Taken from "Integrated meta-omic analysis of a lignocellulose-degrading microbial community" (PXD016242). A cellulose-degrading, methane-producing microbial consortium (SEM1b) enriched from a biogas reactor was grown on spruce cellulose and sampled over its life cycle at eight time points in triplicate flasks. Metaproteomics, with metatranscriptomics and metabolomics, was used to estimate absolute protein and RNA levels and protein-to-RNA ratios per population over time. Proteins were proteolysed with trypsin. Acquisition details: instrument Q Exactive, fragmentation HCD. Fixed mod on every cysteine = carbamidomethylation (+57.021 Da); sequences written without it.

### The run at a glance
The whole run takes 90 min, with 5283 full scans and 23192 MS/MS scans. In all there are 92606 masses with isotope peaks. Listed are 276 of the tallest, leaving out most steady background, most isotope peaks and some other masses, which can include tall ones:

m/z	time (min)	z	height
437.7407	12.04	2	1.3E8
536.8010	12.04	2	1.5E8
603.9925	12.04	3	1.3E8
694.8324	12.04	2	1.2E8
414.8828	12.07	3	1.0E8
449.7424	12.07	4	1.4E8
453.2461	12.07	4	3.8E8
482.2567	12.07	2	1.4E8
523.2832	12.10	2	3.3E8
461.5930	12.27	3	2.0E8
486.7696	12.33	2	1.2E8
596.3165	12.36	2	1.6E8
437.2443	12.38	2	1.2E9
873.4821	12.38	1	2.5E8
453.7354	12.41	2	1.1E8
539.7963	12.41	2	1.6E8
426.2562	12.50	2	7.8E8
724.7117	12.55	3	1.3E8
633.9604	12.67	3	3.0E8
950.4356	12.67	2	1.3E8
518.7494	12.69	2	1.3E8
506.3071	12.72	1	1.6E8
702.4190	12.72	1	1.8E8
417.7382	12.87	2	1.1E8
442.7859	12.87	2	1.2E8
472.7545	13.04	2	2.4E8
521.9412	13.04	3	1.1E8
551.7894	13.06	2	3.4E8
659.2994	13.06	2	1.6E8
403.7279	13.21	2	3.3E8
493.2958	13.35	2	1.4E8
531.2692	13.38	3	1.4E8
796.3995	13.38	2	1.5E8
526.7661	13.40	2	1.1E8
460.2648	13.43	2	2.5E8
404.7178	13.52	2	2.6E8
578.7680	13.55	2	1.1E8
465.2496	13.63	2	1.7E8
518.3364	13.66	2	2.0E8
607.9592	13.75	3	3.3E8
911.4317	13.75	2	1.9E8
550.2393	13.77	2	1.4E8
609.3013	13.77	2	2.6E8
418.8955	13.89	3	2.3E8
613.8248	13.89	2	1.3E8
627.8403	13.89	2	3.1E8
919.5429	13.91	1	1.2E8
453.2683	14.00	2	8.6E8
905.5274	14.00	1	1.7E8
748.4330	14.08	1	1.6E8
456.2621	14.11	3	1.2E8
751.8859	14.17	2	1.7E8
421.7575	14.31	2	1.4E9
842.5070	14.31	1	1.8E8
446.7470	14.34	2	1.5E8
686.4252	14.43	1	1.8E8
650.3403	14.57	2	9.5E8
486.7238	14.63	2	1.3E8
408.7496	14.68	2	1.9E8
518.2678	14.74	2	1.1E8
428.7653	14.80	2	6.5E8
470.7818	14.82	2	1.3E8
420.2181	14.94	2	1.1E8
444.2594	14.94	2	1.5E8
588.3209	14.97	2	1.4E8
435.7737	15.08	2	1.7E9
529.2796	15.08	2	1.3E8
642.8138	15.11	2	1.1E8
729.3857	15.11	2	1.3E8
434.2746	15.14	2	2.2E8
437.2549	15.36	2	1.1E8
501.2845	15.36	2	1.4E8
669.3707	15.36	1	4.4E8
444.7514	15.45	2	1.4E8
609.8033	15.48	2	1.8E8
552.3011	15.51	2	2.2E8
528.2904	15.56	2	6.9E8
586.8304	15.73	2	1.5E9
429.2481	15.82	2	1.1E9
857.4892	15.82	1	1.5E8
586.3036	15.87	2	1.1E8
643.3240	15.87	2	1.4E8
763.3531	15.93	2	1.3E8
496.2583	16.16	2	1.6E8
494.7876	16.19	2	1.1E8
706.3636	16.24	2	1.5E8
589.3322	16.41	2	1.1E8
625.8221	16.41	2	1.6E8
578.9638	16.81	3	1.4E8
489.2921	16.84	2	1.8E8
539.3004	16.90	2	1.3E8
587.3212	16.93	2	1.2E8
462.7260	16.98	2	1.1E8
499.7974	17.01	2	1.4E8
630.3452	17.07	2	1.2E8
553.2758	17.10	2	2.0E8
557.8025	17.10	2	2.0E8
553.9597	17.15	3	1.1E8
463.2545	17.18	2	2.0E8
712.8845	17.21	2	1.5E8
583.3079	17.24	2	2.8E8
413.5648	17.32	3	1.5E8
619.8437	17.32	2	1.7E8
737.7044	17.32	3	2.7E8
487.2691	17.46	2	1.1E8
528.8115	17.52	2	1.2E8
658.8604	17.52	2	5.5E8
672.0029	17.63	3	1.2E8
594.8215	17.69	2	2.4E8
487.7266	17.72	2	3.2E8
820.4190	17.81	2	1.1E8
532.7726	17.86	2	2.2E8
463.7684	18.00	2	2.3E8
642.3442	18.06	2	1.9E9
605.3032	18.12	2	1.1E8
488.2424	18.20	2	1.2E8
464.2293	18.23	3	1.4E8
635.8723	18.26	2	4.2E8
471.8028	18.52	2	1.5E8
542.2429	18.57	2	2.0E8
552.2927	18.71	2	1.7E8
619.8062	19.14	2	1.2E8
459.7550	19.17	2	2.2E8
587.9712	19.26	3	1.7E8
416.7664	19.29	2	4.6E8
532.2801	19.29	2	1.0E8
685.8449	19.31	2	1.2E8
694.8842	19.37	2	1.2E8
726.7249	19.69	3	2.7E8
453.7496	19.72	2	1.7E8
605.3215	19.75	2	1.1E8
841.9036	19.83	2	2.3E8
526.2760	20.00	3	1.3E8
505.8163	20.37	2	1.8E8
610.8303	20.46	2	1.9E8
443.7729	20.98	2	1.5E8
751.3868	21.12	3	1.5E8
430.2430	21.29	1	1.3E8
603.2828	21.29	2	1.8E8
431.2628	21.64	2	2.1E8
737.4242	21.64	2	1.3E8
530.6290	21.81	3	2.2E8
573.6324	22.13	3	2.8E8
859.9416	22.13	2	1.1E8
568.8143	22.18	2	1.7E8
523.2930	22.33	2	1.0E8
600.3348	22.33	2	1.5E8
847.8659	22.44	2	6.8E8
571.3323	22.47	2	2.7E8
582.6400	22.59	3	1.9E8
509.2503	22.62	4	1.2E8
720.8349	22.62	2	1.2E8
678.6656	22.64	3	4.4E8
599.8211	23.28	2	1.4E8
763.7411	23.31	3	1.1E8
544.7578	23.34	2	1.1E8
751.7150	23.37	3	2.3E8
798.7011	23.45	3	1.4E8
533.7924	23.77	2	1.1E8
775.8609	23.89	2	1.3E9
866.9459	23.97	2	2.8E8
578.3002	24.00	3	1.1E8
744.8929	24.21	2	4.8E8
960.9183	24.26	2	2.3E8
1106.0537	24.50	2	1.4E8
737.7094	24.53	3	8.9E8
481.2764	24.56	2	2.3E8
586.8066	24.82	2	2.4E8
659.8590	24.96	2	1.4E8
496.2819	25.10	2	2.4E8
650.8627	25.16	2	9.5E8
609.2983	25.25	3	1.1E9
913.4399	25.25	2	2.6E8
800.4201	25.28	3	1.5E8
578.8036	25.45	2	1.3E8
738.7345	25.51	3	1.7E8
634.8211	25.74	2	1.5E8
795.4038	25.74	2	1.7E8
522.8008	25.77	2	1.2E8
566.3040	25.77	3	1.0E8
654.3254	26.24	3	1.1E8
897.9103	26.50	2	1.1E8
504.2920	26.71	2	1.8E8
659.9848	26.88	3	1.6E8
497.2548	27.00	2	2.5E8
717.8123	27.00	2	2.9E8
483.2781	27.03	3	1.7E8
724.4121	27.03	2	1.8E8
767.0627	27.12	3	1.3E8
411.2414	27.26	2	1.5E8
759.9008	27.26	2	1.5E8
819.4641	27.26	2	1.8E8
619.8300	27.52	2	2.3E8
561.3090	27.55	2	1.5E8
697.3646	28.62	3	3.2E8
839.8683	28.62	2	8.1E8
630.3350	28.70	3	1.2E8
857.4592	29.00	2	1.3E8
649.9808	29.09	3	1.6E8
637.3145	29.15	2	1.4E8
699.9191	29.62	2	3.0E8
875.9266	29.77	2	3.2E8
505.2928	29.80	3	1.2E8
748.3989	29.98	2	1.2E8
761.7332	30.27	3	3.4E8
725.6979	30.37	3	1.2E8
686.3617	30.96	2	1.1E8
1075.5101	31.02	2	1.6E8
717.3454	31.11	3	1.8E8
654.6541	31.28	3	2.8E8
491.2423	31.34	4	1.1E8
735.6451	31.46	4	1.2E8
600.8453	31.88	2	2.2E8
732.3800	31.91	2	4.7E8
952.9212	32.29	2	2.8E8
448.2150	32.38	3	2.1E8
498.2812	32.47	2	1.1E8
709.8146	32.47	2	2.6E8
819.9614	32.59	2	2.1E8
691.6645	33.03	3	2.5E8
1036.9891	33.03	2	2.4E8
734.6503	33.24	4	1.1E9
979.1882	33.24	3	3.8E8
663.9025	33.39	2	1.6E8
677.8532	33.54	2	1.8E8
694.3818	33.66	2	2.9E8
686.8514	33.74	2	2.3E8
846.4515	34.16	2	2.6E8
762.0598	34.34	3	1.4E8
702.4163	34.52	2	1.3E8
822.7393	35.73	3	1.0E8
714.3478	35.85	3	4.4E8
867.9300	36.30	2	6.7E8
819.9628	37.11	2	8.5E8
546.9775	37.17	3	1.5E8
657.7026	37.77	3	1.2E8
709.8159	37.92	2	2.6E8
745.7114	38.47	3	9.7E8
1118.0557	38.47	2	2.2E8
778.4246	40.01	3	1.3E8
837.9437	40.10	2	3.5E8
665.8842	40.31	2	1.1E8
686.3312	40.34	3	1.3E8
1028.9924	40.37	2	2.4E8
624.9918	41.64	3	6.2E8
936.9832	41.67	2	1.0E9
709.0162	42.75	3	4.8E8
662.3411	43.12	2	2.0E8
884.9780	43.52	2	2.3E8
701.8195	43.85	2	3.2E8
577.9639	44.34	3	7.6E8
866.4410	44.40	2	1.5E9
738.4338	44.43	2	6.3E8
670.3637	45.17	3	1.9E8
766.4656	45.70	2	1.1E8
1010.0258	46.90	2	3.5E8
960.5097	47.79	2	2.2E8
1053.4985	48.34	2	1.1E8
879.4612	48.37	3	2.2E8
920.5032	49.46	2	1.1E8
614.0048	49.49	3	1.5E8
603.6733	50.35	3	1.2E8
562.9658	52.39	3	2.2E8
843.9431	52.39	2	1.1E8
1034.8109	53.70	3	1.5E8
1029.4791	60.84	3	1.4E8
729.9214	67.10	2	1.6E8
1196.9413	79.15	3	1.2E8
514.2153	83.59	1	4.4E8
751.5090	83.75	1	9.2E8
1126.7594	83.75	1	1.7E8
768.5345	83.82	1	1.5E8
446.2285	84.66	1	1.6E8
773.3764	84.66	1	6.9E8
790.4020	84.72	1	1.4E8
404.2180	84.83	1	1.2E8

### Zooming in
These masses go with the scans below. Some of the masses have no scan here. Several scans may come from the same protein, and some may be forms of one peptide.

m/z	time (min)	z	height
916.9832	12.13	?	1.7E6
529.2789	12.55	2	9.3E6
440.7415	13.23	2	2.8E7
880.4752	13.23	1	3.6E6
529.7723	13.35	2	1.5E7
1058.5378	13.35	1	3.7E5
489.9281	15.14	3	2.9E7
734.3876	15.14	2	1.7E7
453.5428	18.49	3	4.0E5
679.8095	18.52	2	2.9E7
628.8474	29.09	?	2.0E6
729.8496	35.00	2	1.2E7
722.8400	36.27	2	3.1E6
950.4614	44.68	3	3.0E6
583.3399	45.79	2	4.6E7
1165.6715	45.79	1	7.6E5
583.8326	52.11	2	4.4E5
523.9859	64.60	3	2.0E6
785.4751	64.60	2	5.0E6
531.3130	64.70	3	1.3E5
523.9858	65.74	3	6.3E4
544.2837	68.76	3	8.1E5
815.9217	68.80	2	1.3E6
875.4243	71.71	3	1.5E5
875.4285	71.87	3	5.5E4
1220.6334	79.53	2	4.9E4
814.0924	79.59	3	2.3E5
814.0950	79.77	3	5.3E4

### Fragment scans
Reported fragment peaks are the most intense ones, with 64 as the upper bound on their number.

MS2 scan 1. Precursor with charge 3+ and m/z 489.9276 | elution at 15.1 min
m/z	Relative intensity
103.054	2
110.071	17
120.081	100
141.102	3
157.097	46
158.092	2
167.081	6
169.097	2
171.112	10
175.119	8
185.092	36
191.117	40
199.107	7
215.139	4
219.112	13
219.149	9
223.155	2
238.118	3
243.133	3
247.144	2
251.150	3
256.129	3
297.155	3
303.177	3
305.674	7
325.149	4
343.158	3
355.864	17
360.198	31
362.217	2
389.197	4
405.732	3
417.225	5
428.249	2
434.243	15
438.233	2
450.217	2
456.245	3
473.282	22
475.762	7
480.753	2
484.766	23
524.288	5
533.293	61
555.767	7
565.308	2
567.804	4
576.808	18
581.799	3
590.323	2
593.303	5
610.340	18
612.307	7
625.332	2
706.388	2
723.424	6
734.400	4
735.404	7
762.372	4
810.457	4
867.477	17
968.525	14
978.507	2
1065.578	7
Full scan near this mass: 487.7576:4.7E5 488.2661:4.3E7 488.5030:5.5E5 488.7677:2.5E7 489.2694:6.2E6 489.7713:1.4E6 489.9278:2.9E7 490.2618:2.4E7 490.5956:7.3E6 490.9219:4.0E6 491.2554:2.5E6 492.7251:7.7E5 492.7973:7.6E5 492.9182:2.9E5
Likeliest peptide: FAPSPTGSLHIGGAR (confidence 99%)
From: Glutamate--tRNA ligase (gltX, F4LWU9, Tepidanaerobacter acetatoxydans)
Peaks accounted for: 110.07 Imm-H, 120.08 Imm-F, 141.10 internal AP-CO, 157.10 internal PS-CO, 158.09 y1-NH3, 167.08 internal PS-H2O, 169.10 internal AP, 171.11 internal IG, 175.12 y1, 185.09 internal PS, 191.12 a2, 199.11 internal PT, 219.11 b2, 223.16 internal LH-CO, 238.12 internal APS-H2O, 251.15 internal LH, 256.13 internal APS, 303.18 y3, 305.67 y6 2+, 343.16 internal SPTG, 360.20 y4, 362.22 y7 2+, 405.73 y8 2+, 417.23 y13 3+, 434.24 y9 2+, 456.25 internal PTGSL, 473.28 y5, 475.76 y10-H2O 2+, 484.77 y10 2+, 524.29 y11-H2O 2+, 533.29 y11 2+, 567.80 y12-H2O 2+, 576.81 y12 2+, 593.30 internal PTGSLH, 610.34 y6, 625.33 y13 2+, 723.42 y7, 810.46 y8, 867.48 y9, 968.53 y10, 1065.58 y11

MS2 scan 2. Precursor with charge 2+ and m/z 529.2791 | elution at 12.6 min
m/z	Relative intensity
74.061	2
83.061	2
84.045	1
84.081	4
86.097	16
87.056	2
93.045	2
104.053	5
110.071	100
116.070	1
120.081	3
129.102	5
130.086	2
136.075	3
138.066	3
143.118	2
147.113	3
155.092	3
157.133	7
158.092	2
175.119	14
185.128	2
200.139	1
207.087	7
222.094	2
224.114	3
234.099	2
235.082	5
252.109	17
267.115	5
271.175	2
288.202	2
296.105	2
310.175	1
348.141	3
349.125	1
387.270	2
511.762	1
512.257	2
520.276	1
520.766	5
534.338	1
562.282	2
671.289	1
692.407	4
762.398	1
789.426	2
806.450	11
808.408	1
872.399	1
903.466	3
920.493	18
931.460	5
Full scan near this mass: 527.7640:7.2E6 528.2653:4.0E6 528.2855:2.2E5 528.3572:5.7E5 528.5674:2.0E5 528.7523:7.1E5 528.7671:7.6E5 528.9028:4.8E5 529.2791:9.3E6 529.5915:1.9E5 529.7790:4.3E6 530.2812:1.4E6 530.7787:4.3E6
Likeliest peptide: HNNGTFVLR (confidence 99%)
From: Glutamate--tRNA ligase (gltX, F4LWU9, Tepidanaerobacter acetatoxydans)
Peaks accounted for: 74.06 Imm-T, 86.10 Imm-L/I, 87.06 Imm-N, 110.07 Imm-H, 120.08 Imm-F, 158.09 y1-NH3, 175.12 y1, 224.11 a2, 234.10 b2-H2O, 235.08 b2-NH3, 252.11 b2, 271.18 y2-NH3, 288.20 y2, 348.14 b3-H2O, 349.13 b3-NH3, 387.27 y3, 520.28 precursor-H2O 2+, 520.77 precursor-NH3 2+, 534.34 y4, 671.29 b6, 692.41 y6, 789.43 y7-NH3, 806.45 y7, 903.47 y8-NH3, 920.49 y8

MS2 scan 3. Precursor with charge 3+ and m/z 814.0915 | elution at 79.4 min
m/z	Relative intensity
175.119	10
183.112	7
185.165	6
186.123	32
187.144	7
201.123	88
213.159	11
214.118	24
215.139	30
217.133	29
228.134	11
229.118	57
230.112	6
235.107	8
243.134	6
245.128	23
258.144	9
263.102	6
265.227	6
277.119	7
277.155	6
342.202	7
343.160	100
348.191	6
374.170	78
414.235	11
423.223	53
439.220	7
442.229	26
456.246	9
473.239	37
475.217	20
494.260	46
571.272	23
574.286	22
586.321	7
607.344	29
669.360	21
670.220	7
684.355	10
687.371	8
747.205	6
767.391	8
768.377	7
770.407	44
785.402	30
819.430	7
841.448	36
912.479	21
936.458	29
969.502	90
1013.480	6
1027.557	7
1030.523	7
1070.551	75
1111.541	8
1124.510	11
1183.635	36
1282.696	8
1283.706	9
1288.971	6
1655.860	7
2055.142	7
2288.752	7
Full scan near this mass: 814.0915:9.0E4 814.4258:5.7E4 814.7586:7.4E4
Likeliest peptide: DLNVELTPFEVLTGAAYLAFEK (confidence 99%)
From: 2-amino-4-hydroxy-6-hydroxymethyldihydropteridine pyrophosphokinase (COPRO5265_1231, B5Y9U1, Coprothermobacter proteolyticus)
Peaks accounted for: 185.17 internal VL-CO, 186.12 internal NV-CO, 187.14 internal LT-CO, 201.12 a2, 213.16 internal VL, 214.12 internal NV, 215.14 internal LT, 217.13 internal PF-CO, 228.13 internal LN, 229.12 b2, 230.11 internal TGA, 235.11 internal AY, 243.13 internal EL, 245.13 internal PF, 258.14 y2-H2O, 277.12 internal FE, 277.16 internal YL, 342.20 internal VEL, 343.16 b3, 348.19 internal AYL, 374.17 internal PFE, 414.24 a4, 423.22 y3, 442.23 b4, 456.25 internal LNVE, 473.24 internal PFEV, 475.22 internal TPFE, 494.26 y4, 571.27 b5, 586.32 internal PFEVL, 607.34 y5, 684.36 b6, 687.37 internal PFEVLT, 767.39 b7-H2O, 768.38 b7-NH3, 770.41 y6, 785.40 b7, 819.43 y15-H2O 2+, 841.45 y7, 912.48 y8, 969.50 y9, 1070.55 y10, 1183.64 y11, 1282.70 y12, 1283.71 y12 isotope, 1655.86 y15

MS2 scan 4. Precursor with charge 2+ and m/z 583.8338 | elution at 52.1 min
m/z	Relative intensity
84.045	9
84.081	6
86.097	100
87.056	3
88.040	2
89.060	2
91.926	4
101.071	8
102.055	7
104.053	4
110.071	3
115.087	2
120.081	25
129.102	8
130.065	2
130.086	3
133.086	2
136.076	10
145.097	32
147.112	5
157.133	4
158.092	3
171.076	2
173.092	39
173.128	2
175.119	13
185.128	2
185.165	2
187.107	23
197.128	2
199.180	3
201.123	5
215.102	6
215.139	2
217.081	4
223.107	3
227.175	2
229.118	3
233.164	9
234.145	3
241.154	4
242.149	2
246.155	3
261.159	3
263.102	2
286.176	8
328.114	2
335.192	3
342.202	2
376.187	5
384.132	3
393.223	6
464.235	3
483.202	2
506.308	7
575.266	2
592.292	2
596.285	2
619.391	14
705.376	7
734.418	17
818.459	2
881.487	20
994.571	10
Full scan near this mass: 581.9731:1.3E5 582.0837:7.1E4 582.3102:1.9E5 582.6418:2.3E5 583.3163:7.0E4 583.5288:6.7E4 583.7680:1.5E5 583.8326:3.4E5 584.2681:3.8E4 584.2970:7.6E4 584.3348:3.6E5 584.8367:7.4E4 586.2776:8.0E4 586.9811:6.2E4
Likeliest peptide: TALFN[Deamidated]LLFAR (confidence 99%)
From: Glutamate--tRNA ligase (gltX, F4LWU9, Tepidanaerobacter acetatoxydans)
Peaks accounted for: 86.10 Imm-L/I, 120.08 Imm-F, 145.10 a2, 157.13 internal AL-CO, 158.09 y1-NH3, 173.09 b2, 175.12 y1, 185.13 internal AL, 199.18 internal LL-CO, 201.12 internal N[Deamidated]L-CO, 227.18 internal LL, 229.12 internal N[Deamidated]L, 233.16 internal LF-CO, 246.16 y2, 261.16 internal LF, 263.10 internal FN[Deamidated], 286.18 b3, 342.20 internal N[Deamidated]LL, 376.19 internal LFN[Deamidated], 393.22 y3, 506.31 y4, 619.39 y5, 734.42 y6, 881.49 y7, 994.57 y8

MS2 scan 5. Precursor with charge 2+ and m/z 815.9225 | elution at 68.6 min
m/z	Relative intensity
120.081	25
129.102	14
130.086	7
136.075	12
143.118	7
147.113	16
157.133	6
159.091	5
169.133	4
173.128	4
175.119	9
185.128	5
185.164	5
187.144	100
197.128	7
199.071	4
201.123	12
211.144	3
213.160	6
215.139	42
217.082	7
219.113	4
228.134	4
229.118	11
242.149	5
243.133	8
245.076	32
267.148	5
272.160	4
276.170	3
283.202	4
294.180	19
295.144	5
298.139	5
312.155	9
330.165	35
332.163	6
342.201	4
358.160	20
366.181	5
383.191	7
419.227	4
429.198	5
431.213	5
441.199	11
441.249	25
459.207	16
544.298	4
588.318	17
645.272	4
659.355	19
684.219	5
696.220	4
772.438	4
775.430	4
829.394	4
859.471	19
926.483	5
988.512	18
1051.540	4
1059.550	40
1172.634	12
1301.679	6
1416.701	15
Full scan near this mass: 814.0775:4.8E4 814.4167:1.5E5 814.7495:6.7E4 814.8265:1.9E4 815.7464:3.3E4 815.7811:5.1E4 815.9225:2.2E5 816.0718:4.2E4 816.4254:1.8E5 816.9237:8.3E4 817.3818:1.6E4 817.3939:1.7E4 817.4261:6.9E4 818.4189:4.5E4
Likeliest peptide: TLDELADTIAFFFK (confidence 99%)
From: Glutamate--tRNA ligase (gltX, F4LWU9, Tepidanaerobacter acetatoxydans)
Peaks accounted for: 120.08 Imm-F, 129.10 y1-H2O, 130.09 y1-NH3, 147.11 y1, 157.13 internal LA-CO, 185.13 internal LA, 187.14 a2, 197.13 b2-H2O, 199.07 internal DT-H2O, 201.12 internal LD-CO, 215.14 b2, 217.08 internal DT, 219.11 internal AF, 229.12 internal LD, 243.13 internal EL, 245.08 internal DE, 267.15 internal FF-CO, 276.17 y2-H2O, 294.18 y2, 295.14 internal FF, 312.16 b3-H2O, 330.17 b3, 358.16 internal LDE, 366.18 internal AFF, 429.20 internal DELA, 431.21 a4, 441.20 b4-H2O, 441.25 y3, 459.21 b4, 588.32 y4, 659.36 y5, 772.44 y6, 988.51 y8, 1059.55 y9, 1172.63 y10, 1301.68 y11, 1416.70 y12

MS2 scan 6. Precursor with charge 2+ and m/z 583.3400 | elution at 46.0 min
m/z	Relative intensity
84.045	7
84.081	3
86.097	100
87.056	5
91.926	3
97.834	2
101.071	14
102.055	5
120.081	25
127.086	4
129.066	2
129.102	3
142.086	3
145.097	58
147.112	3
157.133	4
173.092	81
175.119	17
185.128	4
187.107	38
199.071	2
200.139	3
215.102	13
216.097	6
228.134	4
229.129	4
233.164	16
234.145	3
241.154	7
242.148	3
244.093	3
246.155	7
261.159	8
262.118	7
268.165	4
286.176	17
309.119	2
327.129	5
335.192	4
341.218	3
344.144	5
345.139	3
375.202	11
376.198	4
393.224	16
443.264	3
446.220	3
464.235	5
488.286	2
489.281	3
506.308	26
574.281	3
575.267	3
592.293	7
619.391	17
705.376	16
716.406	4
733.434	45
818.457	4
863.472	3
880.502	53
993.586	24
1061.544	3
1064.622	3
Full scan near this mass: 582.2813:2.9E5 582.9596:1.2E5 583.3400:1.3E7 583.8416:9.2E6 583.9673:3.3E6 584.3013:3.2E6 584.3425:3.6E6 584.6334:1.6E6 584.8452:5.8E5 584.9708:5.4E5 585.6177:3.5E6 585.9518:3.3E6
Compared with scan 4, this peptide measures about 0.99 Da lighter. Shared peaks include that scan's b2, b3, y1, y2, y3, y4 and y5. Shifted by that mass: scan 4's y6 to 733.43, y7 to 880.50, y8 to 993.59.
Likeliest peptide: TALFNLLFAR (confidence 99%)
From: Glutamate--tRNA ligase (gltX, F4LWU9, Tepidanaerobacter acetatoxydans)
Peaks accounted for: 86.10 Imm-L/I, 87.06 Imm-N, 120.08 Imm-F, 145.10 a2, 157.13 internal AL-CO, 173.09 b2, 175.12 y1, 185.13 internal AL, 200.14 internal NL-CO, 228.13 internal NL, 229.13 y2-NH3, 233.16 internal LF-CO, 246.16 y2, 261.16 internal LF, 262.12 internal FN, 268.17 b3-H2O, 286.18 b3, 341.22 internal NLL, 375.20 internal LFN, 376.20 y3-NH3, 393.22 y3, 488.29 internal LFNL, 489.28 y4-NH3, 506.31 y4, 619.39 y5, 716.41 y6-NH3, 733.43 y6, 863.47 y7-NH3, 880.50 y7, 993.59 y8, 1064.62 y9

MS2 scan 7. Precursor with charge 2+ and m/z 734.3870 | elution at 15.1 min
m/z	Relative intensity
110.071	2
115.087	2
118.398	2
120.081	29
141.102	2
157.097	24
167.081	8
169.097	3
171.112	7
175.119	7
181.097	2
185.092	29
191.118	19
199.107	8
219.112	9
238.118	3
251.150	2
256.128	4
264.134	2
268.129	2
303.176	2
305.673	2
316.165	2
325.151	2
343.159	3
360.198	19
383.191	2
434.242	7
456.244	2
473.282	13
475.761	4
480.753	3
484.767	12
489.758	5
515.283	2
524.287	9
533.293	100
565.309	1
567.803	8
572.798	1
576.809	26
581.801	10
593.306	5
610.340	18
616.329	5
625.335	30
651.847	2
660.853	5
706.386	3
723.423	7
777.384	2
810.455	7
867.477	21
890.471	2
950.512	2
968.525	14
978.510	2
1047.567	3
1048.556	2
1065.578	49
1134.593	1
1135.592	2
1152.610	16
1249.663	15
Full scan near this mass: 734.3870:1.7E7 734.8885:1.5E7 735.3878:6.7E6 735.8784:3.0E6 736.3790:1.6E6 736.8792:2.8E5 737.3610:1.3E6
Same neutral mass as scan 1, at another charge and at about the same time. The peaks in common include that scan's y9, y9 2+, y10, y10 2+, y11, y11 2+, y12 2+ and y13 2+.
Likeliest peptide: FAPSPTGSLHIGGAR (confidence 99%)
From: Glutamate--tRNA ligase (gltX, F4LWU9, Tepidanaerobacter acetatoxydans)
Peaks accounted for: 110.07 Imm-H, 120.08 Imm-F, 141.10 internal AP-CO, 157.10 internal PS-CO, 167.08 internal PS-H2O, 169.10 internal AP, 171.11 internal IG, 175.12 y1, 181.10 internal PT-H2O, 185.09 internal PS, 191.12 a2, 199.11 internal PT, 219.11 b2, 238.12 internal APS-H2O, 251.15 internal LH, 256.13 internal APS, 303.18 y3, 316.17 b3, 343.16 internal SPTG, 360.20 y4, 383.19 internal PSPT, 434.24 y9 2+, 456.24 internal PTGSL, 473.28 y5, 475.76 y10-H2O 2+, 484.77 y10 2+, 524.29 y11-H2O 2+, 533.29 y11 2+, 567.80 y12-H2O 2+, 576.81 y12 2+, 593.31 internal PTGSLH, 610.34 y6, 616.33 y13-H2O 2+, 625.34 y13 2+, 651.85 y14-H2O 2+, 660.85 y14 2+, 723.42 y7, 810.46 y8, 867.48 y9, 950.51 y10-H2O, 968.53 y10, 1047.57 y11-H2O, 1048.56 y11-NH3, 1065.58 y11, 1134.59 y12-H2O, 1135.59 y12-NH3, 1152.61 y12, 1249.66 y13

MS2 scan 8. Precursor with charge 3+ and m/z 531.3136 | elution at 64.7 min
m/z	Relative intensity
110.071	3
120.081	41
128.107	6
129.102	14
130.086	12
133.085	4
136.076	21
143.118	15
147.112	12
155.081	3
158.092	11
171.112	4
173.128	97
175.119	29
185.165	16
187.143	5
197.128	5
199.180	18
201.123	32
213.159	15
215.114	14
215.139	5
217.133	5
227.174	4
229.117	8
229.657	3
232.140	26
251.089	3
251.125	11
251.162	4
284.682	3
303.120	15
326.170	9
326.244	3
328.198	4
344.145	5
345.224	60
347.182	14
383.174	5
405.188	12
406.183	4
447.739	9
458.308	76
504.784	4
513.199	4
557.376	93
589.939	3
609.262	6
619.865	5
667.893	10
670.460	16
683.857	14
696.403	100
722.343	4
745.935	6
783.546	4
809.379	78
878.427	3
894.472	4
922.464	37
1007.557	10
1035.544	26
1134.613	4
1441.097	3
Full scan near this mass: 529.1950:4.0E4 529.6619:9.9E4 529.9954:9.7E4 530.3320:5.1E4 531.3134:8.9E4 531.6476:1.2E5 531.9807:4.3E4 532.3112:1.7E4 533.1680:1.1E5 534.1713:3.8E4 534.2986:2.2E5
Likeliest peptide: TVGPGLFDIIVLLGR + a sodium ion in place of a proton (+21.982 Da) (site open) (confidence 90%)
From: Glutamate--tRNA ligase (gltX, F4LWU9, Tepidanaerobacter acetatoxydans)
Peaks accounted for: 120.08 Imm-F, 143.12 internal GL-CO, 155.08 internal GP, 158.09 y1-NH3, 171.11 internal GL, 173.13 a2, 175.12 y1, 185.17 internal IV-CO, 199.18 internal II-CO, 201.12 b2, 213.16 internal IV, 215.11 y2-NH3, 227.17 internal II, 229.66 y4 2+, 232.14 y2, 326.24 internal IIV, 328.20 y3-NH3, 345.22 y3, 458.31 y4, 557.38 y5, 667.89 y12 2+, 670.46 y6, 696.40 y13 2+, 745.94 y14 2+, 783.55 y7, 809.38 b8, 894.47 a9, 922.46 b9, 1007.56 a10, 1035.54 b10, 1134.61 b11

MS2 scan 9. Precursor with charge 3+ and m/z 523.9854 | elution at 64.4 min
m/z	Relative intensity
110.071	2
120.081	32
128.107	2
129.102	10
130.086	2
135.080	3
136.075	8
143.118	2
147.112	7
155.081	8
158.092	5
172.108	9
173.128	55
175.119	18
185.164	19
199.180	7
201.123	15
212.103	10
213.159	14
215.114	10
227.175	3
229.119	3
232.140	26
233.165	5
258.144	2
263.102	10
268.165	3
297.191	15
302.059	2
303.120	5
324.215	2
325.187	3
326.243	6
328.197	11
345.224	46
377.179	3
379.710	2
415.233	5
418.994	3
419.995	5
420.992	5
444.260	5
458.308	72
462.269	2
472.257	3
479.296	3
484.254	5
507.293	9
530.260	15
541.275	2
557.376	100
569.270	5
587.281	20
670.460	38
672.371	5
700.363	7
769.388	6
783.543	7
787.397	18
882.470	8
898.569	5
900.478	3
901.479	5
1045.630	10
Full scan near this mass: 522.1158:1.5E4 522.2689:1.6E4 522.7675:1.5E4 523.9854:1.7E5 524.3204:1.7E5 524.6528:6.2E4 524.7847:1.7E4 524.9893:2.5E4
Compared with scan 8, this peptide measures about 21.98 Da lighter. Recurring here: scan 8's b2, y1, y2, y3, y4, y5, y6 and y7. Moved by the same mass: that scan's b8 to 787.40, b9 to 900.48.
Likeliest peptide: TVGPGLFDIIVLLGR (confidence 99%)
From: Glutamate--tRNA ligase (gltX, F4LWU9, Tepidanaerobacter acetatoxydans)
Peaks accounted for: 120.08 Imm-F, 155.08 internal GP, 158.09 y1-NH3, 173.13 a2, 175.12 y1, 185.16 internal IV-CO, 199.18 internal II-CO, 201.12 b2, 212.10 internal GPG, 213.16 internal IV, 215.11 y2-NH3, 227.18 internal II, 229.12 internal DI, 232.14 y2, 258.14 b3, 263.10 internal FD, 268.17 internal PGL, 325.19 internal GPGL, 326.24 internal IIV, 328.20 y3-NH3, 345.22 y3, 415.23 internal PGLF, 458.31 y4, 507.29 b6-H2O, 530.26 internal PGLFD, 557.38 y5, 670.46 y6, 672.37 b7, 769.39 b8-H2O, 783.54 y7, 787.40 b8, 882.47 b9-H2O, 898.57 y8, 900.48 b9, 1045.63 y9

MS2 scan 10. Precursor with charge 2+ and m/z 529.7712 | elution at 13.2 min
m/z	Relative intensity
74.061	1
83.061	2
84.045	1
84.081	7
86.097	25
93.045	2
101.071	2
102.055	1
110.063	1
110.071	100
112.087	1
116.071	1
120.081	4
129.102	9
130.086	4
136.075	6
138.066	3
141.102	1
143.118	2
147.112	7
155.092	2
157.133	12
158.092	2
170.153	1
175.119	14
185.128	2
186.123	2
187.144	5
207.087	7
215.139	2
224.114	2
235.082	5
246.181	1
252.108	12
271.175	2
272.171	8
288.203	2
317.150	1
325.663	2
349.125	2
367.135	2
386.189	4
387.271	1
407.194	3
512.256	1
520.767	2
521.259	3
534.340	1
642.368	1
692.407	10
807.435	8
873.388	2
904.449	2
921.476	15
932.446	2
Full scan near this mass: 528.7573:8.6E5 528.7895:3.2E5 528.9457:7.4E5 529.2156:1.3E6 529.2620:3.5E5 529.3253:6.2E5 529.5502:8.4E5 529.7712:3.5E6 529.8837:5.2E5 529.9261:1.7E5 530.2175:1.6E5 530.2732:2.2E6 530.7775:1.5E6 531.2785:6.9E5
Relative to scan 2, the neutral mass is about 0.98 Da heavier. The peaks in common include that scan's b2, y1, y2, y3, y4 and y6. Shifted by that mass: scan 2's y7 to 807.44, y8 to 921.48.
Likeliest peptide: HNN[Deamidated]GTFVLR (confidence 99%)
From: Glutamate--tRNA ligase (gltX, F4LWU9, Tepidanaerobacter acetatoxydans)
Peaks accounted for: 74.06 Imm-T, 86.10 Imm-L/I, 110.07 Imm-H, 112.09 Imm-R-NH3, 120.08 Imm-F, 158.09 y1-NH3, 175.12 y1, 224.11 a2, 235.08 b2-NH3, 252.11 b2, 271.18 y2-NH3, 288.20 y2, 349.13 b3-H2O, 367.14 b3, 387.27 y3, 520.77 precursor-H2O 2+, 521.26 precursor-NH3 2+, 534.34 y4, 692.41 y6, 807.44 y7, 904.45 y8-NH3, 921.48 y8

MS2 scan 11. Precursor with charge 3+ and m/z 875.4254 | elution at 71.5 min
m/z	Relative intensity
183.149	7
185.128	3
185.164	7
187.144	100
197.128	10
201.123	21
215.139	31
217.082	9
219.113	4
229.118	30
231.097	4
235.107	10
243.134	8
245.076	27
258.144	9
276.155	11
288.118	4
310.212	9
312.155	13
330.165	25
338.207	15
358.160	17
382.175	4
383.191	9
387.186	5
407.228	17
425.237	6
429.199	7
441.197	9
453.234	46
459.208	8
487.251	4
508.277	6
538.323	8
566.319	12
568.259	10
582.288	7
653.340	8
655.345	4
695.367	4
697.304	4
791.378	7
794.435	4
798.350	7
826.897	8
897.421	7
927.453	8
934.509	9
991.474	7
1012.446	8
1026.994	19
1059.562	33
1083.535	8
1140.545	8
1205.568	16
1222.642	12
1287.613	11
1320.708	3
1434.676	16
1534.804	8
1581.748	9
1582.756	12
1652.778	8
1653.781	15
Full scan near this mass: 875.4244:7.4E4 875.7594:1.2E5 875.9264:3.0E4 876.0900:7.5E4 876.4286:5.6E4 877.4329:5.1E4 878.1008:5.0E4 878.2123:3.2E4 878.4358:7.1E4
Compared with scan 5, this peptide measures about 993.42 Da heavier. Shared peaks include scan 5's b2, b3 and b4. Moved by the same mass: that scan's y1 to 1140.55 (y9 here), y2 to 1287.61 (y10 here), y3 to 1434.68 (y11 here), y4 to 1581.75 (y12 here), y5 to 1652.78 (y13 here).
Likeliest peptide: TLDELADTIAFFFKDVTEYEEK (confidence 99%)
From: Glutamate--tRNA ligase (gltX, F4LWU9, Tepidanaerobacter acetatoxydans)
Peaks accounted for: 185.13 internal LA, 187.14 a2, 197.13 b2-H2O, 201.12 internal VT, 215.14 b2, 217.08 internal DT, 219.11 internal AF, 229.12 internal LD, 231.10 internal TE, 243.13 internal EL, 245.08 internal DE, 258.14 y2-H2O, 276.16 y2, 288.12 internal ADT, 312.16 b3-H2O, 330.17 b3, 358.16 internal LDE, 387.19 y3-H2O, 429.20 internal DELA, 441.20 b4-H2O, 459.21 b4, 568.26 y4, 697.30 y5, 791.38 y12 2+, 798.35 y6, 826.90 y13 2+, 897.42 y7, 991.47 y16 2+, 1012.45 y8, 1026.99 y17 2+, 1083.54 y18 2+, 1140.55 y9, 1205.57 y20 2+, 1287.61 y10, 1434.68 y11, 1581.75 y12, 1582.76 y12 isotope, 1652.78 y13, 1653.78 y13 isotope

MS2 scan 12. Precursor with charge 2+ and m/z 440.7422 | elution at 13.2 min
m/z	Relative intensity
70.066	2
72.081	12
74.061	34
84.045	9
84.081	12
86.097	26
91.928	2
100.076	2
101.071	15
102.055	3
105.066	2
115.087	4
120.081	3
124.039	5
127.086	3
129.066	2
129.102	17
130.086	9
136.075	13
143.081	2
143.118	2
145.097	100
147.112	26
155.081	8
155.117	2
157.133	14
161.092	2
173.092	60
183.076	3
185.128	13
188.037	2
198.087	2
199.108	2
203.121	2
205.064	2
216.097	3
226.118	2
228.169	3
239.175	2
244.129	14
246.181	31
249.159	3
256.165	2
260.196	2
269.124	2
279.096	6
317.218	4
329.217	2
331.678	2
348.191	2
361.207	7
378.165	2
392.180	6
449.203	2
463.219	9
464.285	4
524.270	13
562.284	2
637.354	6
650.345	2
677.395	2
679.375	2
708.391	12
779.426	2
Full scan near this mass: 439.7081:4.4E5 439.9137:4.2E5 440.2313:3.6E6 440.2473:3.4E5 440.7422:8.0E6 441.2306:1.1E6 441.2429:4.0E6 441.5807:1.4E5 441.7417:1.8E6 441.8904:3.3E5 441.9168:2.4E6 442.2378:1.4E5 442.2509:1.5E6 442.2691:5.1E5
Likeliest peptide: TAAIYDVK (confidence 99%)
From: Glutamate--tRNA ligase (gltX, F4LWU9, Tepidanaerobacter acetatoxydans)
Peaks accounted for: 72.08 Imm-V, 74.06 a1, 84.08 Imm-K-NH3, 86.10 Imm-L/I, 115.09 internal AA-CO, 129.10 y1-H2O, 130.09 y1-NH3, 136.08 Imm-Y, 143.08 internal AA, 145.10 a2, 147.11 y1, 155.08 b2-H2O, 157.13 internal AI-CO, 173.09 b2, 185.13 internal AI, 226.12 b3-H2O, 228.17 y2-H2O, 244.13 b3, 246.18 y2, 256.17 internal AAI, 279.10 internal YD, 348.19 internal AIY, 361.21 y3, 378.17 internal YDV, 392.18 internal IYD, 463.22 internal AIYD, 524.27 y4, 637.35 y5, 708.39 y6, 779.43 y7

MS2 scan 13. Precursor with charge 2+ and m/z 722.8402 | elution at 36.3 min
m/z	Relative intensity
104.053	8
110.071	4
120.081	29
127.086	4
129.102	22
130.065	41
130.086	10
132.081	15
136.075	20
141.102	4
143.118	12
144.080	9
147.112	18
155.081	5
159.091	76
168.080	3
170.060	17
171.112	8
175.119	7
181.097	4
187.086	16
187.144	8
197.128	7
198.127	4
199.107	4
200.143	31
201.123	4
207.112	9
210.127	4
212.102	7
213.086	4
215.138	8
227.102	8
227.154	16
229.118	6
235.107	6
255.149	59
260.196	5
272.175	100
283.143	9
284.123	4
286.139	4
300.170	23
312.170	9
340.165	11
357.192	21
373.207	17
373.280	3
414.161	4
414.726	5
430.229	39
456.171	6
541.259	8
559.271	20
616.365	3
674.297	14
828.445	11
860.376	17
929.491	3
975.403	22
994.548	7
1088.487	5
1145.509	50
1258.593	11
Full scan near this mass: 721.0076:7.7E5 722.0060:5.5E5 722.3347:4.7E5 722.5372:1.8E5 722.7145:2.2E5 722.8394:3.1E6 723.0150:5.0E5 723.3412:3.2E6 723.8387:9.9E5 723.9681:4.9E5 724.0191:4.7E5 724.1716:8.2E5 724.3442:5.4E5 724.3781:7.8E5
Likeliest peptide: WLGLDWDEGPEK (confidence 99%)
From: Glutamate--tRNA ligase (gltX, F4LWU9, Tepidanaerobacter acetatoxydans)
Peaks accounted for: 127.09 internal GP-CO, 129.10 y1-H2O, 130.09 y1-NH3, 143.12 internal LG-CO, 147.11 y1, 155.08 internal GP, 159.09 Imm-W, 171.11 internal LG, 199.11 internal PE-CO, 201.12 internal LD-CO, 227.10 internal PE, 229.12 internal LD, 272.18 a2, 284.12 internal EGP, 286.14 internal GLD, 300.17 b2, 357.19 b3, 373.21 y3, 430.23 y4, 541.26 y5-H2O, 559.27 y5, 674.30 y6, 860.38 y7, 975.40 y8, 1088.49 y9, 1145.51 y10, 1258.59 y11

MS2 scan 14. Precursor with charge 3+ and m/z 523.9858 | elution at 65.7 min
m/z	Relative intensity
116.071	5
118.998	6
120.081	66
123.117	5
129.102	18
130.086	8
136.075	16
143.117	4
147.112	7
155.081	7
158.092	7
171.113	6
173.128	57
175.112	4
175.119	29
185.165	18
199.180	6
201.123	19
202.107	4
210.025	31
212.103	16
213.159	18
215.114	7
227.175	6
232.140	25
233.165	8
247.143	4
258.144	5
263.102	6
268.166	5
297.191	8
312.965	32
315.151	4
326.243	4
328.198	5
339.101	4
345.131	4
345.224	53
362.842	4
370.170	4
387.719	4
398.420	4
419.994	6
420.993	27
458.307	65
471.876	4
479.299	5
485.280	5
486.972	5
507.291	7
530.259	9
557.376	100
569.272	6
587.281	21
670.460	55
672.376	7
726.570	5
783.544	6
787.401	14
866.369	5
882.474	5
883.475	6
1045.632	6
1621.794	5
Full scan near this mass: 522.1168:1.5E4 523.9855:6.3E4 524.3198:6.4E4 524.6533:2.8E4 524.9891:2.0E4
The same precursor as scan 9. The peaks in common include scan 9's y1, y2, y3, y4, y5, y6, y7 and y9.
Likeliest peptide: TVGPGLFDIIVLLGR (confidence 99%)
From: Glutamate--tRNA ligase (gltX, F4LWU9, Tepidanaerobacter acetatoxydans)
Peaks accounted for: 120.08 Imm-F, 143.12 internal GL-CO, 155.08 internal GP, 158.09 y1-NH3, 171.11 internal GL, 173.13 a2, 175.12 y1, 185.17 internal IV-CO, 199.18 internal II-CO, 201.12 b2, 212.10 internal GPG, 213.16 internal IV, 215.11 y2-NH3, 227.18 internal II, 232.14 y2, 258.14 b3, 263.10 internal FD, 268.17 internal PGL, 326.24 internal IIV, 328.20 y3-NH3, 345.22 y3, 458.31 y4, 507.29 b6-H2O, 530.26 internal PGLFD, 557.38 y5, 670.46 y6, 672.38 b7, 783.54 y7, 787.40 b8, 882.47 b9-H2O, 1045.63 y9

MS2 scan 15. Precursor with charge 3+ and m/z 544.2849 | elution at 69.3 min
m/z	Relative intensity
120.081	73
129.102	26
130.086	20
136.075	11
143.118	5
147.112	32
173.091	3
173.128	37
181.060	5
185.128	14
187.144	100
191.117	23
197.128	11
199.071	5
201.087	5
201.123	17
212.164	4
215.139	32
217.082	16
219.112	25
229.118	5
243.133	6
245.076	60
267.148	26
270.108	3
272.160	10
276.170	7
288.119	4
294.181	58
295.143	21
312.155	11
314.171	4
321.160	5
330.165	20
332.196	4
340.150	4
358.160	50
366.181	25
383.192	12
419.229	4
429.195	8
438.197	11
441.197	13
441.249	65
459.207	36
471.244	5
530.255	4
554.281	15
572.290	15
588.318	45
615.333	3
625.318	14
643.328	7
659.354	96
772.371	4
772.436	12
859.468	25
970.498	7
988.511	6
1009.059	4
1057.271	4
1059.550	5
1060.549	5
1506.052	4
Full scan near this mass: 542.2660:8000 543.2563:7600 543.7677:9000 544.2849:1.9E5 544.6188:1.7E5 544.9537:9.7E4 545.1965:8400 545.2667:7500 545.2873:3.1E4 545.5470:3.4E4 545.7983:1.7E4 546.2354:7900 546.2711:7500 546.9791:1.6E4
The same neutral mass as scan 5, at another charge. Recurring here: scan 5's y1, y2, y3, y4, y5, y6, y8 and y9.
Likeliest peptide: TLDELADTIAFFFK (confidence 99%)
From: Glutamate--tRNA ligase (gltX, F4LWU9, Tepidanaerobacter acetatoxydans)
Peaks accounted for: 120.08 Imm-F, 129.10 y1-H2O, 130.09 y1-NH3, 147.11 y1, 185.13 internal LA, 187.14 a2, 191.12 internal AF-CO, 197.13 b2-H2O, 199.07 internal DT-H2O, 201.12 internal LD-CO, 215.14 b2, 217.08 internal DT, 219.11 internal AF, 229.12 internal LD, 243.13 internal EL, 245.08 internal DE, 267.15 internal FF-CO, 270.11 internal ADT-H2O, 276.17 y2-H2O, 288.12 internal ADT, 294.18 y2, 295.14 internal FF, 312.16 b3-H2O, 314.17 internal ELA, 330.17 b3, 332.20 internal IAF, 340.15 internal LDE-H2O, 358.16 internal LDE, 366.18 internal AFF, 429.20 internal DELA, 441.20 b4-H2O, 441.25 y3, 459.21 b4, 471.24 internal LDEL, 554.28 b5-H2O, 572.29 b5, 588.32 y4, 615.33 a6, 625.32 b6-H2O, 643.33 b6, 659.35 y5, 772.44 y6, 970.50 y8-H2O, 988.51 y8, 1059.55 y9, 1060.55 y9 isotope

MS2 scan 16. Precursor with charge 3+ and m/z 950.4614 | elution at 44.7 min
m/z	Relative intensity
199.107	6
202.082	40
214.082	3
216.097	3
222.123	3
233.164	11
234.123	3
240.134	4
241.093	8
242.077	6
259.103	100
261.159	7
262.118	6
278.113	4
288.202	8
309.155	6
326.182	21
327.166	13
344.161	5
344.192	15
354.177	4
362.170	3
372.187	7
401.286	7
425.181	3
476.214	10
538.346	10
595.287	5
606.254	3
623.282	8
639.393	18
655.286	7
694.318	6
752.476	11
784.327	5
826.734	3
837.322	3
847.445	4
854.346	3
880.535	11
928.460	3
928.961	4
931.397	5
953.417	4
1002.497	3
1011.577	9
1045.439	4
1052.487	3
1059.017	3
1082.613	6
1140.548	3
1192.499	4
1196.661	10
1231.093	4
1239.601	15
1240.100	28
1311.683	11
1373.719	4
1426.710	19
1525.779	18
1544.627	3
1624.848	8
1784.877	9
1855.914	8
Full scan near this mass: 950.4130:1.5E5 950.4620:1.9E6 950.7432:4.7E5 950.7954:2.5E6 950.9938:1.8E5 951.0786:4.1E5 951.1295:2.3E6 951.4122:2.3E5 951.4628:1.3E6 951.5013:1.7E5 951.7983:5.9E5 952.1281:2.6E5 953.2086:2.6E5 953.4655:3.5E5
Likeliest peptide: not identified

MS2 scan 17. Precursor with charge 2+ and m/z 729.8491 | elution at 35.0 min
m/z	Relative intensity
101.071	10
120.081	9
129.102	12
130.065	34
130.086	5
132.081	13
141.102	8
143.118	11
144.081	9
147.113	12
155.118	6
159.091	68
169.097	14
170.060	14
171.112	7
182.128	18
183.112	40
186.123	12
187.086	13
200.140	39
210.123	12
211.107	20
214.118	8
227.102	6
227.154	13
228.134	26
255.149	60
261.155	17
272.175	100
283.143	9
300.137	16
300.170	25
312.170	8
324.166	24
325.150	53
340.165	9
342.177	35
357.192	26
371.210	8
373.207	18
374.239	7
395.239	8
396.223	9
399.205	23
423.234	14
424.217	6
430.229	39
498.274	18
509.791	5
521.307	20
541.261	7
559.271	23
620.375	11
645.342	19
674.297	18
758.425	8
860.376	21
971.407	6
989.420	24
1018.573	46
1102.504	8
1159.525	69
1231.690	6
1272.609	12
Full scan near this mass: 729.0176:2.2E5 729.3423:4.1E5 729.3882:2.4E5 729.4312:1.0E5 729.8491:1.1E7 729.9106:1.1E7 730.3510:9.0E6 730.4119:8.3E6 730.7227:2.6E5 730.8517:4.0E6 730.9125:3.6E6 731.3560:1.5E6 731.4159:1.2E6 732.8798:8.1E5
Likeliest peptide: unassigned

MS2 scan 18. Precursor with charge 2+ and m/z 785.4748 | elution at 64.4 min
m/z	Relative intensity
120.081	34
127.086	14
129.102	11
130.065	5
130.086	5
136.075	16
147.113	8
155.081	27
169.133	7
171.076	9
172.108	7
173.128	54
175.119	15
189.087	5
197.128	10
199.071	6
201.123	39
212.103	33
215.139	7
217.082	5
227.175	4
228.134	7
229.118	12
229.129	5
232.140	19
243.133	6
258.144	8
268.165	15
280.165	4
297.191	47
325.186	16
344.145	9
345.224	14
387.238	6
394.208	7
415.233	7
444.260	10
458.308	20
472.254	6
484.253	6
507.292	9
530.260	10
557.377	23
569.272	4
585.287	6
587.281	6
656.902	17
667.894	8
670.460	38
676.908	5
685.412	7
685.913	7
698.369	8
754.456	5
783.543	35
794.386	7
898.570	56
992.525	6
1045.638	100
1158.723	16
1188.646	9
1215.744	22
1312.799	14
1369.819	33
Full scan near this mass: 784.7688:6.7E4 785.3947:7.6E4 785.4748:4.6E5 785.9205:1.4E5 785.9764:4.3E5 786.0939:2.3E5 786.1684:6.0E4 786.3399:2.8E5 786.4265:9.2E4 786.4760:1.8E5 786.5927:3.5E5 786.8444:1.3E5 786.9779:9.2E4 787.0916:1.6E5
Same neutral mass as scan 14, in a different charge state. Recurring here: that scan's y1, y2, y3, y4, y5, y6, y7 and y9.
Likeliest peptide: TVGPGLFDIIVLLGR (confidence 99%)
From: Glutamate--tRNA ligase (gltX, F4LWU9, Tepidanaerobacter acetatoxydans)
Peaks accounted for: 120.08 Imm-F, 127.09 internal GP-CO, 155.08 internal GP, 173.13 a2, 175.12 y1, 201.12 b2, 212.10 internal GPG, 227.18 internal II, 229.12 internal DI, 232.14 y2, 258.14 b3, 268.17 internal PGL, 325.19 internal GPGL, 345.22 y3, 394.21 b5-H2O, 415.23 internal PGLF, 458.31 y4, 507.29 b6-H2O, 530.26 internal PGLFD, 557.38 y5, 656.90 y12 2+, 670.46 y6, 685.41 y13 2+, 685.91 y13 2+ isotope, 783.54 y7, 898.57 y8, 1045.64 y9, 1158.72 y10, 1215.74 y11, 1312.80 y12, 1369.82 y13

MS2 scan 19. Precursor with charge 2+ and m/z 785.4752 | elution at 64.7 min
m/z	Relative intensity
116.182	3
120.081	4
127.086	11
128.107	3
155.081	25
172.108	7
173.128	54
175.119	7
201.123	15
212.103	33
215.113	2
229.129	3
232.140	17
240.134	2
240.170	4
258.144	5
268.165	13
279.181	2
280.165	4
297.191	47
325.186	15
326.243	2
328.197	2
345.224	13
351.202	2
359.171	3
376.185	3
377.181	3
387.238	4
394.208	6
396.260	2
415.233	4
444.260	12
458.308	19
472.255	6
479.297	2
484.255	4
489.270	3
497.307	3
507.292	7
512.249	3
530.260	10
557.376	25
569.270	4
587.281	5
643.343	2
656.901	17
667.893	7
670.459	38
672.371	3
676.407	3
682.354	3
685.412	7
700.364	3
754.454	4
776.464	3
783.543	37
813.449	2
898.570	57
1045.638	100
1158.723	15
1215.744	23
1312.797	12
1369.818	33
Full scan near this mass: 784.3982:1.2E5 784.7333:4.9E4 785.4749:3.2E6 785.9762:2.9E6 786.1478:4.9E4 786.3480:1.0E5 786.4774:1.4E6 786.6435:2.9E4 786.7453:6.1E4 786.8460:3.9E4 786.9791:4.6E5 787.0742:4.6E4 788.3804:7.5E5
Same neutral mass as scan 14, in a different charge state. Shared peaks include scan 14's y1, y2, y3, y4, y5, y6, y7 and y9.
Likeliest peptide: TVGPGLFDIIVLLGR (confidence 99%)
From: Glutamate--tRNA ligase (gltX, F4LWU9, Tepidanaerobacter acetatoxydans)
Peaks accounted for: 120.08 Imm-F, 127.09 internal GP-CO, 155.08 internal GP, 173.13 a2, 175.12 y1, 201.12 b2, 212.10 internal GPG, 215.11 y2-NH3, 232.14 y2, 240.13 b3-H2O, 258.14 b3, 268.17 internal PGL, 325.19 internal GPGL, 326.24 internal IIV, 328.20 y3-NH3, 345.22 y3, 376.19 internal LFD, 394.21 b5-H2O, 415.23 internal PGLF, 458.31 y4, 489.27 internal LFDI, 507.29 b6-H2O, 530.26 internal PGLFD, 557.38 y5, 643.34 internal PGLFDI, 656.90 y12 2+, 670.46 y6, 672.37 b7, 676.41 y13-H2O 2+, 685.41 y13 2+, 776.46 precursor-H2O 2+, 783.54 y7, 898.57 y8, 1045.64 y9, 1158.72 y10, 1215.74 y11, 1312.80 y12, 1369.82 y13

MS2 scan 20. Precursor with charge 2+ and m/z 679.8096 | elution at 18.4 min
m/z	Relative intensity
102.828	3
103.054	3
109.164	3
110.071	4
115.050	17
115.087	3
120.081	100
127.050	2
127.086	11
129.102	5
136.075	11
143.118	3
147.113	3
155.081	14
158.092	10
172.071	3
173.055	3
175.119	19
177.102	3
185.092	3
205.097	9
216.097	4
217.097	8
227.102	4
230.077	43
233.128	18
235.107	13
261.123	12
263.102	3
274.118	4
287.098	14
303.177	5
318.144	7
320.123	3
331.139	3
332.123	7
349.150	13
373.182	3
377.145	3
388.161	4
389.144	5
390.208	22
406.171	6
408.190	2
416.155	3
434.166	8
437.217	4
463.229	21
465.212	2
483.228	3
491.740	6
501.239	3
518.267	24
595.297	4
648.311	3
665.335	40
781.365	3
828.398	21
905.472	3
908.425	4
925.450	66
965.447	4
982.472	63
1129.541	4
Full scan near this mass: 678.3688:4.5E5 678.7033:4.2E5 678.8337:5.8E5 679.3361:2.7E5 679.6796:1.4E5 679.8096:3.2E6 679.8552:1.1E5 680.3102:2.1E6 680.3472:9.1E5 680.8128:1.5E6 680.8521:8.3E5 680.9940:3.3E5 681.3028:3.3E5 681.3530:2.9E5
Likeliest peptide: GGN[Deamidated]FGPYFQSQR (confidence 99%)
From: Glutamate--tRNA ligase (gltX, F4LWU9, Tepidanaerobacter acetatoxydans)
Peaks accounted for: 115.05 b2, 120.08 Imm-F, 127.09 internal GP-CO, 136.08 Imm-Y, 155.08 internal GP, 158.09 y1-NH3, 173.06 internal GN[Deamidated], 175.12 y1, 177.10 internal FG-CO, 205.10 internal FG, 216.10 internal QS, 230.08 b3, 233.13 internal PY-CO, 235.11 internal N[Deamidated]F-CO, 261.12 internal PY, 263.10 internal N[Deamidated]F, 303.18 y2, 318.14 internal GPY, 320.12 internal GN[Deamidated]F, 349.15 a4, 373.18 y3-NH3, 377.15 b4, 390.21 y3, 406.17 a5, 408.19 internal PYF, 416.16 b5-H2O, 434.17 b5, 463.23 y7 2+, 465.21 internal FGPY, 483.23 y8-NH3 2+, 491.74 y8 2+, 501.24 y4-NH3, 518.27 y4, 648.31 y5-NH3, 665.34 y5, 828.40 y6, 908.43 y7-NH3, 925.45 y7, 965.45 y8-NH3, 982.47 y8, 1129.54 y9

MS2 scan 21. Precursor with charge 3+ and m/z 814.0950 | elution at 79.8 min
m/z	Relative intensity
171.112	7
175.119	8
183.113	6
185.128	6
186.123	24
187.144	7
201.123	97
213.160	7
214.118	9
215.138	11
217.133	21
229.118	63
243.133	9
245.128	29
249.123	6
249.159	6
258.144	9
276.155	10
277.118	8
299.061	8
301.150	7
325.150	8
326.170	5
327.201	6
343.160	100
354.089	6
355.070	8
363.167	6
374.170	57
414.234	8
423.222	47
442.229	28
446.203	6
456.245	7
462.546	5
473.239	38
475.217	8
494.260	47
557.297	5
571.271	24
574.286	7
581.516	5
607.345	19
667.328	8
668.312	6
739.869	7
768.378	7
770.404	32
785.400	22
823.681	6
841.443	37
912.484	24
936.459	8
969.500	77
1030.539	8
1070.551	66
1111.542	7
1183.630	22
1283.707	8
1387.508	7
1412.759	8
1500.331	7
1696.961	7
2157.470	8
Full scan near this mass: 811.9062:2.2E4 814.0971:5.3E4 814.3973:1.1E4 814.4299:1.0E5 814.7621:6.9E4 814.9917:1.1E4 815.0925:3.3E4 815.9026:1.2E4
The same precursor as scan 3 and at about the same time. Recurring here: that scan's y4, y5, y6, y7, y8, y9, y10 and y11.
Likeliest peptide: DLNVELTPFEVLTGAAYLAFEK (confidence 99%)
From: 2-amino-4-hydroxy-6-hydroxymethyldihydropteridine pyrophosphokinase (COPRO5265_1231, B5Y9U1, Coprothermobacter proteolyticus)
Peaks accounted for: 185.13 internal LA, 186.12 internal NV-CO, 187.14 internal LT-CO, 201.12 a2, 213.16 internal VL, 214.12 internal NV, 215.14 internal LT, 217.13 internal PF-CO, 229.12 b2, 243.13 internal EL, 245.13 internal PF, 249.12 internal FE-CO, 258.14 y2-H2O, 276.16 y2, 277.12 internal FE, 301.15 internal TGAA, 325.15 b3-H2O, 327.20 internal LNV, 343.16 b3, 363.17 internal GAAY, 374.17 internal PFE, 414.23 a4, 423.22 y3, 442.23 b4, 456.25 internal LNVE, 473.24 internal PFEV, 475.22 internal TPFE, 494.26 y4, 571.27 b5, 607.35 y5, 667.33 b6-NH3, 768.38 b7-NH3, 770.40 y6, 785.40 b7, 841.44 y7, 912.48 y8, 969.50 y9, 1070.55 y10, 1183.63 y11

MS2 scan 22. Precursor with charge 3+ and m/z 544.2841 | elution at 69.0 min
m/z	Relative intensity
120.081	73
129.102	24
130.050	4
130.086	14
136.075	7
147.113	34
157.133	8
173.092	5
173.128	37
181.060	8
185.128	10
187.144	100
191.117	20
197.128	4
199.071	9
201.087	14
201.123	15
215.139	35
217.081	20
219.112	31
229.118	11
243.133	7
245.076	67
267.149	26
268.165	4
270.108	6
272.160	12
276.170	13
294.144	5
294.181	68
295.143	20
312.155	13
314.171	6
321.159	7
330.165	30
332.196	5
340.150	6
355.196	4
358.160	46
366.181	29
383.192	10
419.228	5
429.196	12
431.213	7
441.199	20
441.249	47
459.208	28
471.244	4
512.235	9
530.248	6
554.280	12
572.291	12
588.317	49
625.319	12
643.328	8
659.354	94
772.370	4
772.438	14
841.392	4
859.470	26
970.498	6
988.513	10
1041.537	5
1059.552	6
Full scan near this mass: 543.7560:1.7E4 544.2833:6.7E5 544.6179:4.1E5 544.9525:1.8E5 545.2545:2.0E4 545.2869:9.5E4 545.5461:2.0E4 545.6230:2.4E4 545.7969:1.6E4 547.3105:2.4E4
The same neutral mass as scan 5, in a different charge state and at about the same time. The peaks in common include scan 5's y1, y2, y3, y4, y5, y6, y8 and y9.
Likeliest peptide: TLDELADTIAFFFK (confidence 99%)
From: Glutamate--tRNA ligase (gltX, F4LWU9, Tepidanaerobacter acetatoxydans)
Peaks accounted for: 120.08 Imm-F, 129.10 y1-H2O, 130.09 y1-NH3, 147.11 y1, 157.13 internal LA-CO, 185.13 internal LA, 187.14 a2, 191.12 internal AF-CO, 197.13 b2-H2O, 199.07 internal DT-H2O, 201.12 internal LD-CO, 215.14 b2, 217.08 internal DT, 219.11 internal AF, 229.12 internal LD, 243.13 internal EL, 245.08 internal DE, 267.15 internal FF-CO, 276.17 y2-H2O, 294.18 y2, 295.14 internal FF, 312.16 b3-H2O, 314.17 internal ELA, 330.17 b3, 332.20 internal IAF, 340.15 internal LDE-H2O, 358.16 internal LDE, 366.18 internal AFF, 429.20 internal DELA, 431.21 a4, 441.20 b4-H2O, 441.25 y3, 459.21 b4, 471.24 internal LDEL, 554.28 b5-H2O, 572.29 b5, 588.32 y4, 625.32 b6-H2O, 643.33 b6, 659.35 y5, 772.44 y6, 841.39 b8-H2O, 970.50 y8-H2O, 988.51 y8, 1041.54 y9-H2O, 1059.55 y9

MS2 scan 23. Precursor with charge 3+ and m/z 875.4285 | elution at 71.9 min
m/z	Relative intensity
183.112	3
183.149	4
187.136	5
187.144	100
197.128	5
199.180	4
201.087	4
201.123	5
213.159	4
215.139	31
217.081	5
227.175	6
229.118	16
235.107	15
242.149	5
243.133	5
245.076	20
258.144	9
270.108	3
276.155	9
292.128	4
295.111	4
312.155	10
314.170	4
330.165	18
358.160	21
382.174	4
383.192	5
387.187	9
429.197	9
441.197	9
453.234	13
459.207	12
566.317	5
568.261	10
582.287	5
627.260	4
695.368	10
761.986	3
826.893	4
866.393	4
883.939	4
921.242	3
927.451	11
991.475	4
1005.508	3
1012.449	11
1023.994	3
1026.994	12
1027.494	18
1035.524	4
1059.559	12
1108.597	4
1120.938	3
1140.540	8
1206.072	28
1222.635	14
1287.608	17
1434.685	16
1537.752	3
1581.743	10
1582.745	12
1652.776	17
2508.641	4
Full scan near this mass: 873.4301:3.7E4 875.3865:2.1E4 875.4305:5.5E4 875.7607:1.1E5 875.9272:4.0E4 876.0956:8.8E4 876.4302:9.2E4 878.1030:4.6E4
Same precursor as scan 11 and at about the same time. The peaks in common include scan 11's y9, y10, y11, y12, y13, y13 2+, y16 2+ and y17 2+.
Likeliest peptide: TLDELADTIAFFFKDVTEYEEK (confidence 99%)
From: Glutamate--tRNA ligase (gltX, F4LWU9, Tepidanaerobacter acetatoxydans)
Peaks accounted for: 183.11 internal VT-H2O, 187.14 a2, 197.13 b2-H2O, 201.12 internal VT, 215.14 b2, 217.08 internal DT, 229.12 internal LD, 243.13 internal EL, 245.08 internal DE, 258.14 y2-H2O, 276.16 y2, 312.16 b3-H2O, 314.17 internal ELA, 330.17 b3, 358.16 internal LDE, 387.19 y3-H2O, 429.20 internal DELA, 441.20 b4-H2O, 459.21 b4, 568.26 y4, 826.89 y13 2+, 991.48 y16 2+, 1012.45 y8, 1026.99 y17 2+, 1027.49 y17 2+ isotope, 1140.54 y9, 1287.61 y10, 1434.69 y11, 1581.74 y12, 1582.75 y12 isotope, 1652.78 y13

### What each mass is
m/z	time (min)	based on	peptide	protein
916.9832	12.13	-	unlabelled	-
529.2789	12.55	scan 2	HNNGTFVLR	gltX
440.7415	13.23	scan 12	TAAIYDVK	gltX
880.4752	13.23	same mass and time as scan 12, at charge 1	TAAIYDVK	gltX
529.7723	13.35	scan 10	HNN[Deamidated]GTFVLR	gltX
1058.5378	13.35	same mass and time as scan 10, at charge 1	HNN[Deamidated]GTFVLR	gltX
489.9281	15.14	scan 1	FAPSPTGSLHIGGAR	gltX
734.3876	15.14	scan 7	FAPSPTGSLHIGGAR	gltX
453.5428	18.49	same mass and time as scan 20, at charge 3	GGN[Deamidated]FGPYFQSQR	gltX
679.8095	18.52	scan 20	GGN[Deamidated]FGPYFQSQR	gltX
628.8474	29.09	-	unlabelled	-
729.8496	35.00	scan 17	unlabelled	-
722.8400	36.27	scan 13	WLGLDWDEGPEK	gltX
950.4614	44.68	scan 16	unlabelled	-
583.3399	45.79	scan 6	TALFNLLFAR	gltX
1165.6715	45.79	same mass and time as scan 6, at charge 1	TALFNLLFAR	gltX
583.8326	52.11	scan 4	TALFN[Deamidated]LLFAR	gltX
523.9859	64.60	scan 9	TVGPGLFDIIVLLGR	gltX
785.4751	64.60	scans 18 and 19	TVGPGLFDIIVLLGR	gltX
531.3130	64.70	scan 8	TVGPGLFDIIVLLGR and a sodium ion in place of a proton (+21.982 Da), position not fixed by the fragments	gltX
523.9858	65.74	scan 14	TVGPGLFDIIVLLGR	gltX
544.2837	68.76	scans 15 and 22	TLDELADTIAFFFK	gltX
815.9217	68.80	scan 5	TLDELADTIAFFFK	gltX
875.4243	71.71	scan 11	TLDELADTIAFFFKDVTEYEEK	gltX
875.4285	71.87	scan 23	TLDELADTIAFFFKDVTEYEEK	gltX
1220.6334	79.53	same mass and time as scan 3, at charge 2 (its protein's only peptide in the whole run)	DLNVELTPFEVLTGAAYLAFEK	2-amino-4-hydroxy-6-hydroxymethyldihydropteridine pyrophosphokinase (B5Y9U1) (rests on one peptide)
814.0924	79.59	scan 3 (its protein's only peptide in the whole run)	DLNVELTPFEVLTGAAYLAFEK	2-amino-4-hydroxy-6-hydroxymethyldihydropteridine pyrophosphokinase (B5Y9U1) (rests on one peptide)
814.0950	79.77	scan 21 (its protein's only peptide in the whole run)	DLNVELTPFEVLTGAAYLAFEK	2-amino-4-hydroxy-6-hydroxymethyldihydropteridine pyrophosphokinase (B5Y9U1) (rests on one peptide)

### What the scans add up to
- Scans 1, 2, 4, 5, 6, 7, 8, 9, 10, 11, 12, 13, 14, 15, 18, 19, 20, 22 and 23: 9 peptides of Glutamate--tRNA ligase (gltX, F4LWU9, Tepidanaerobacter acetatoxydans). These scans cover residues 9-42, 65-88, 310-317, 374-395 and 458-472 of its 491 residues.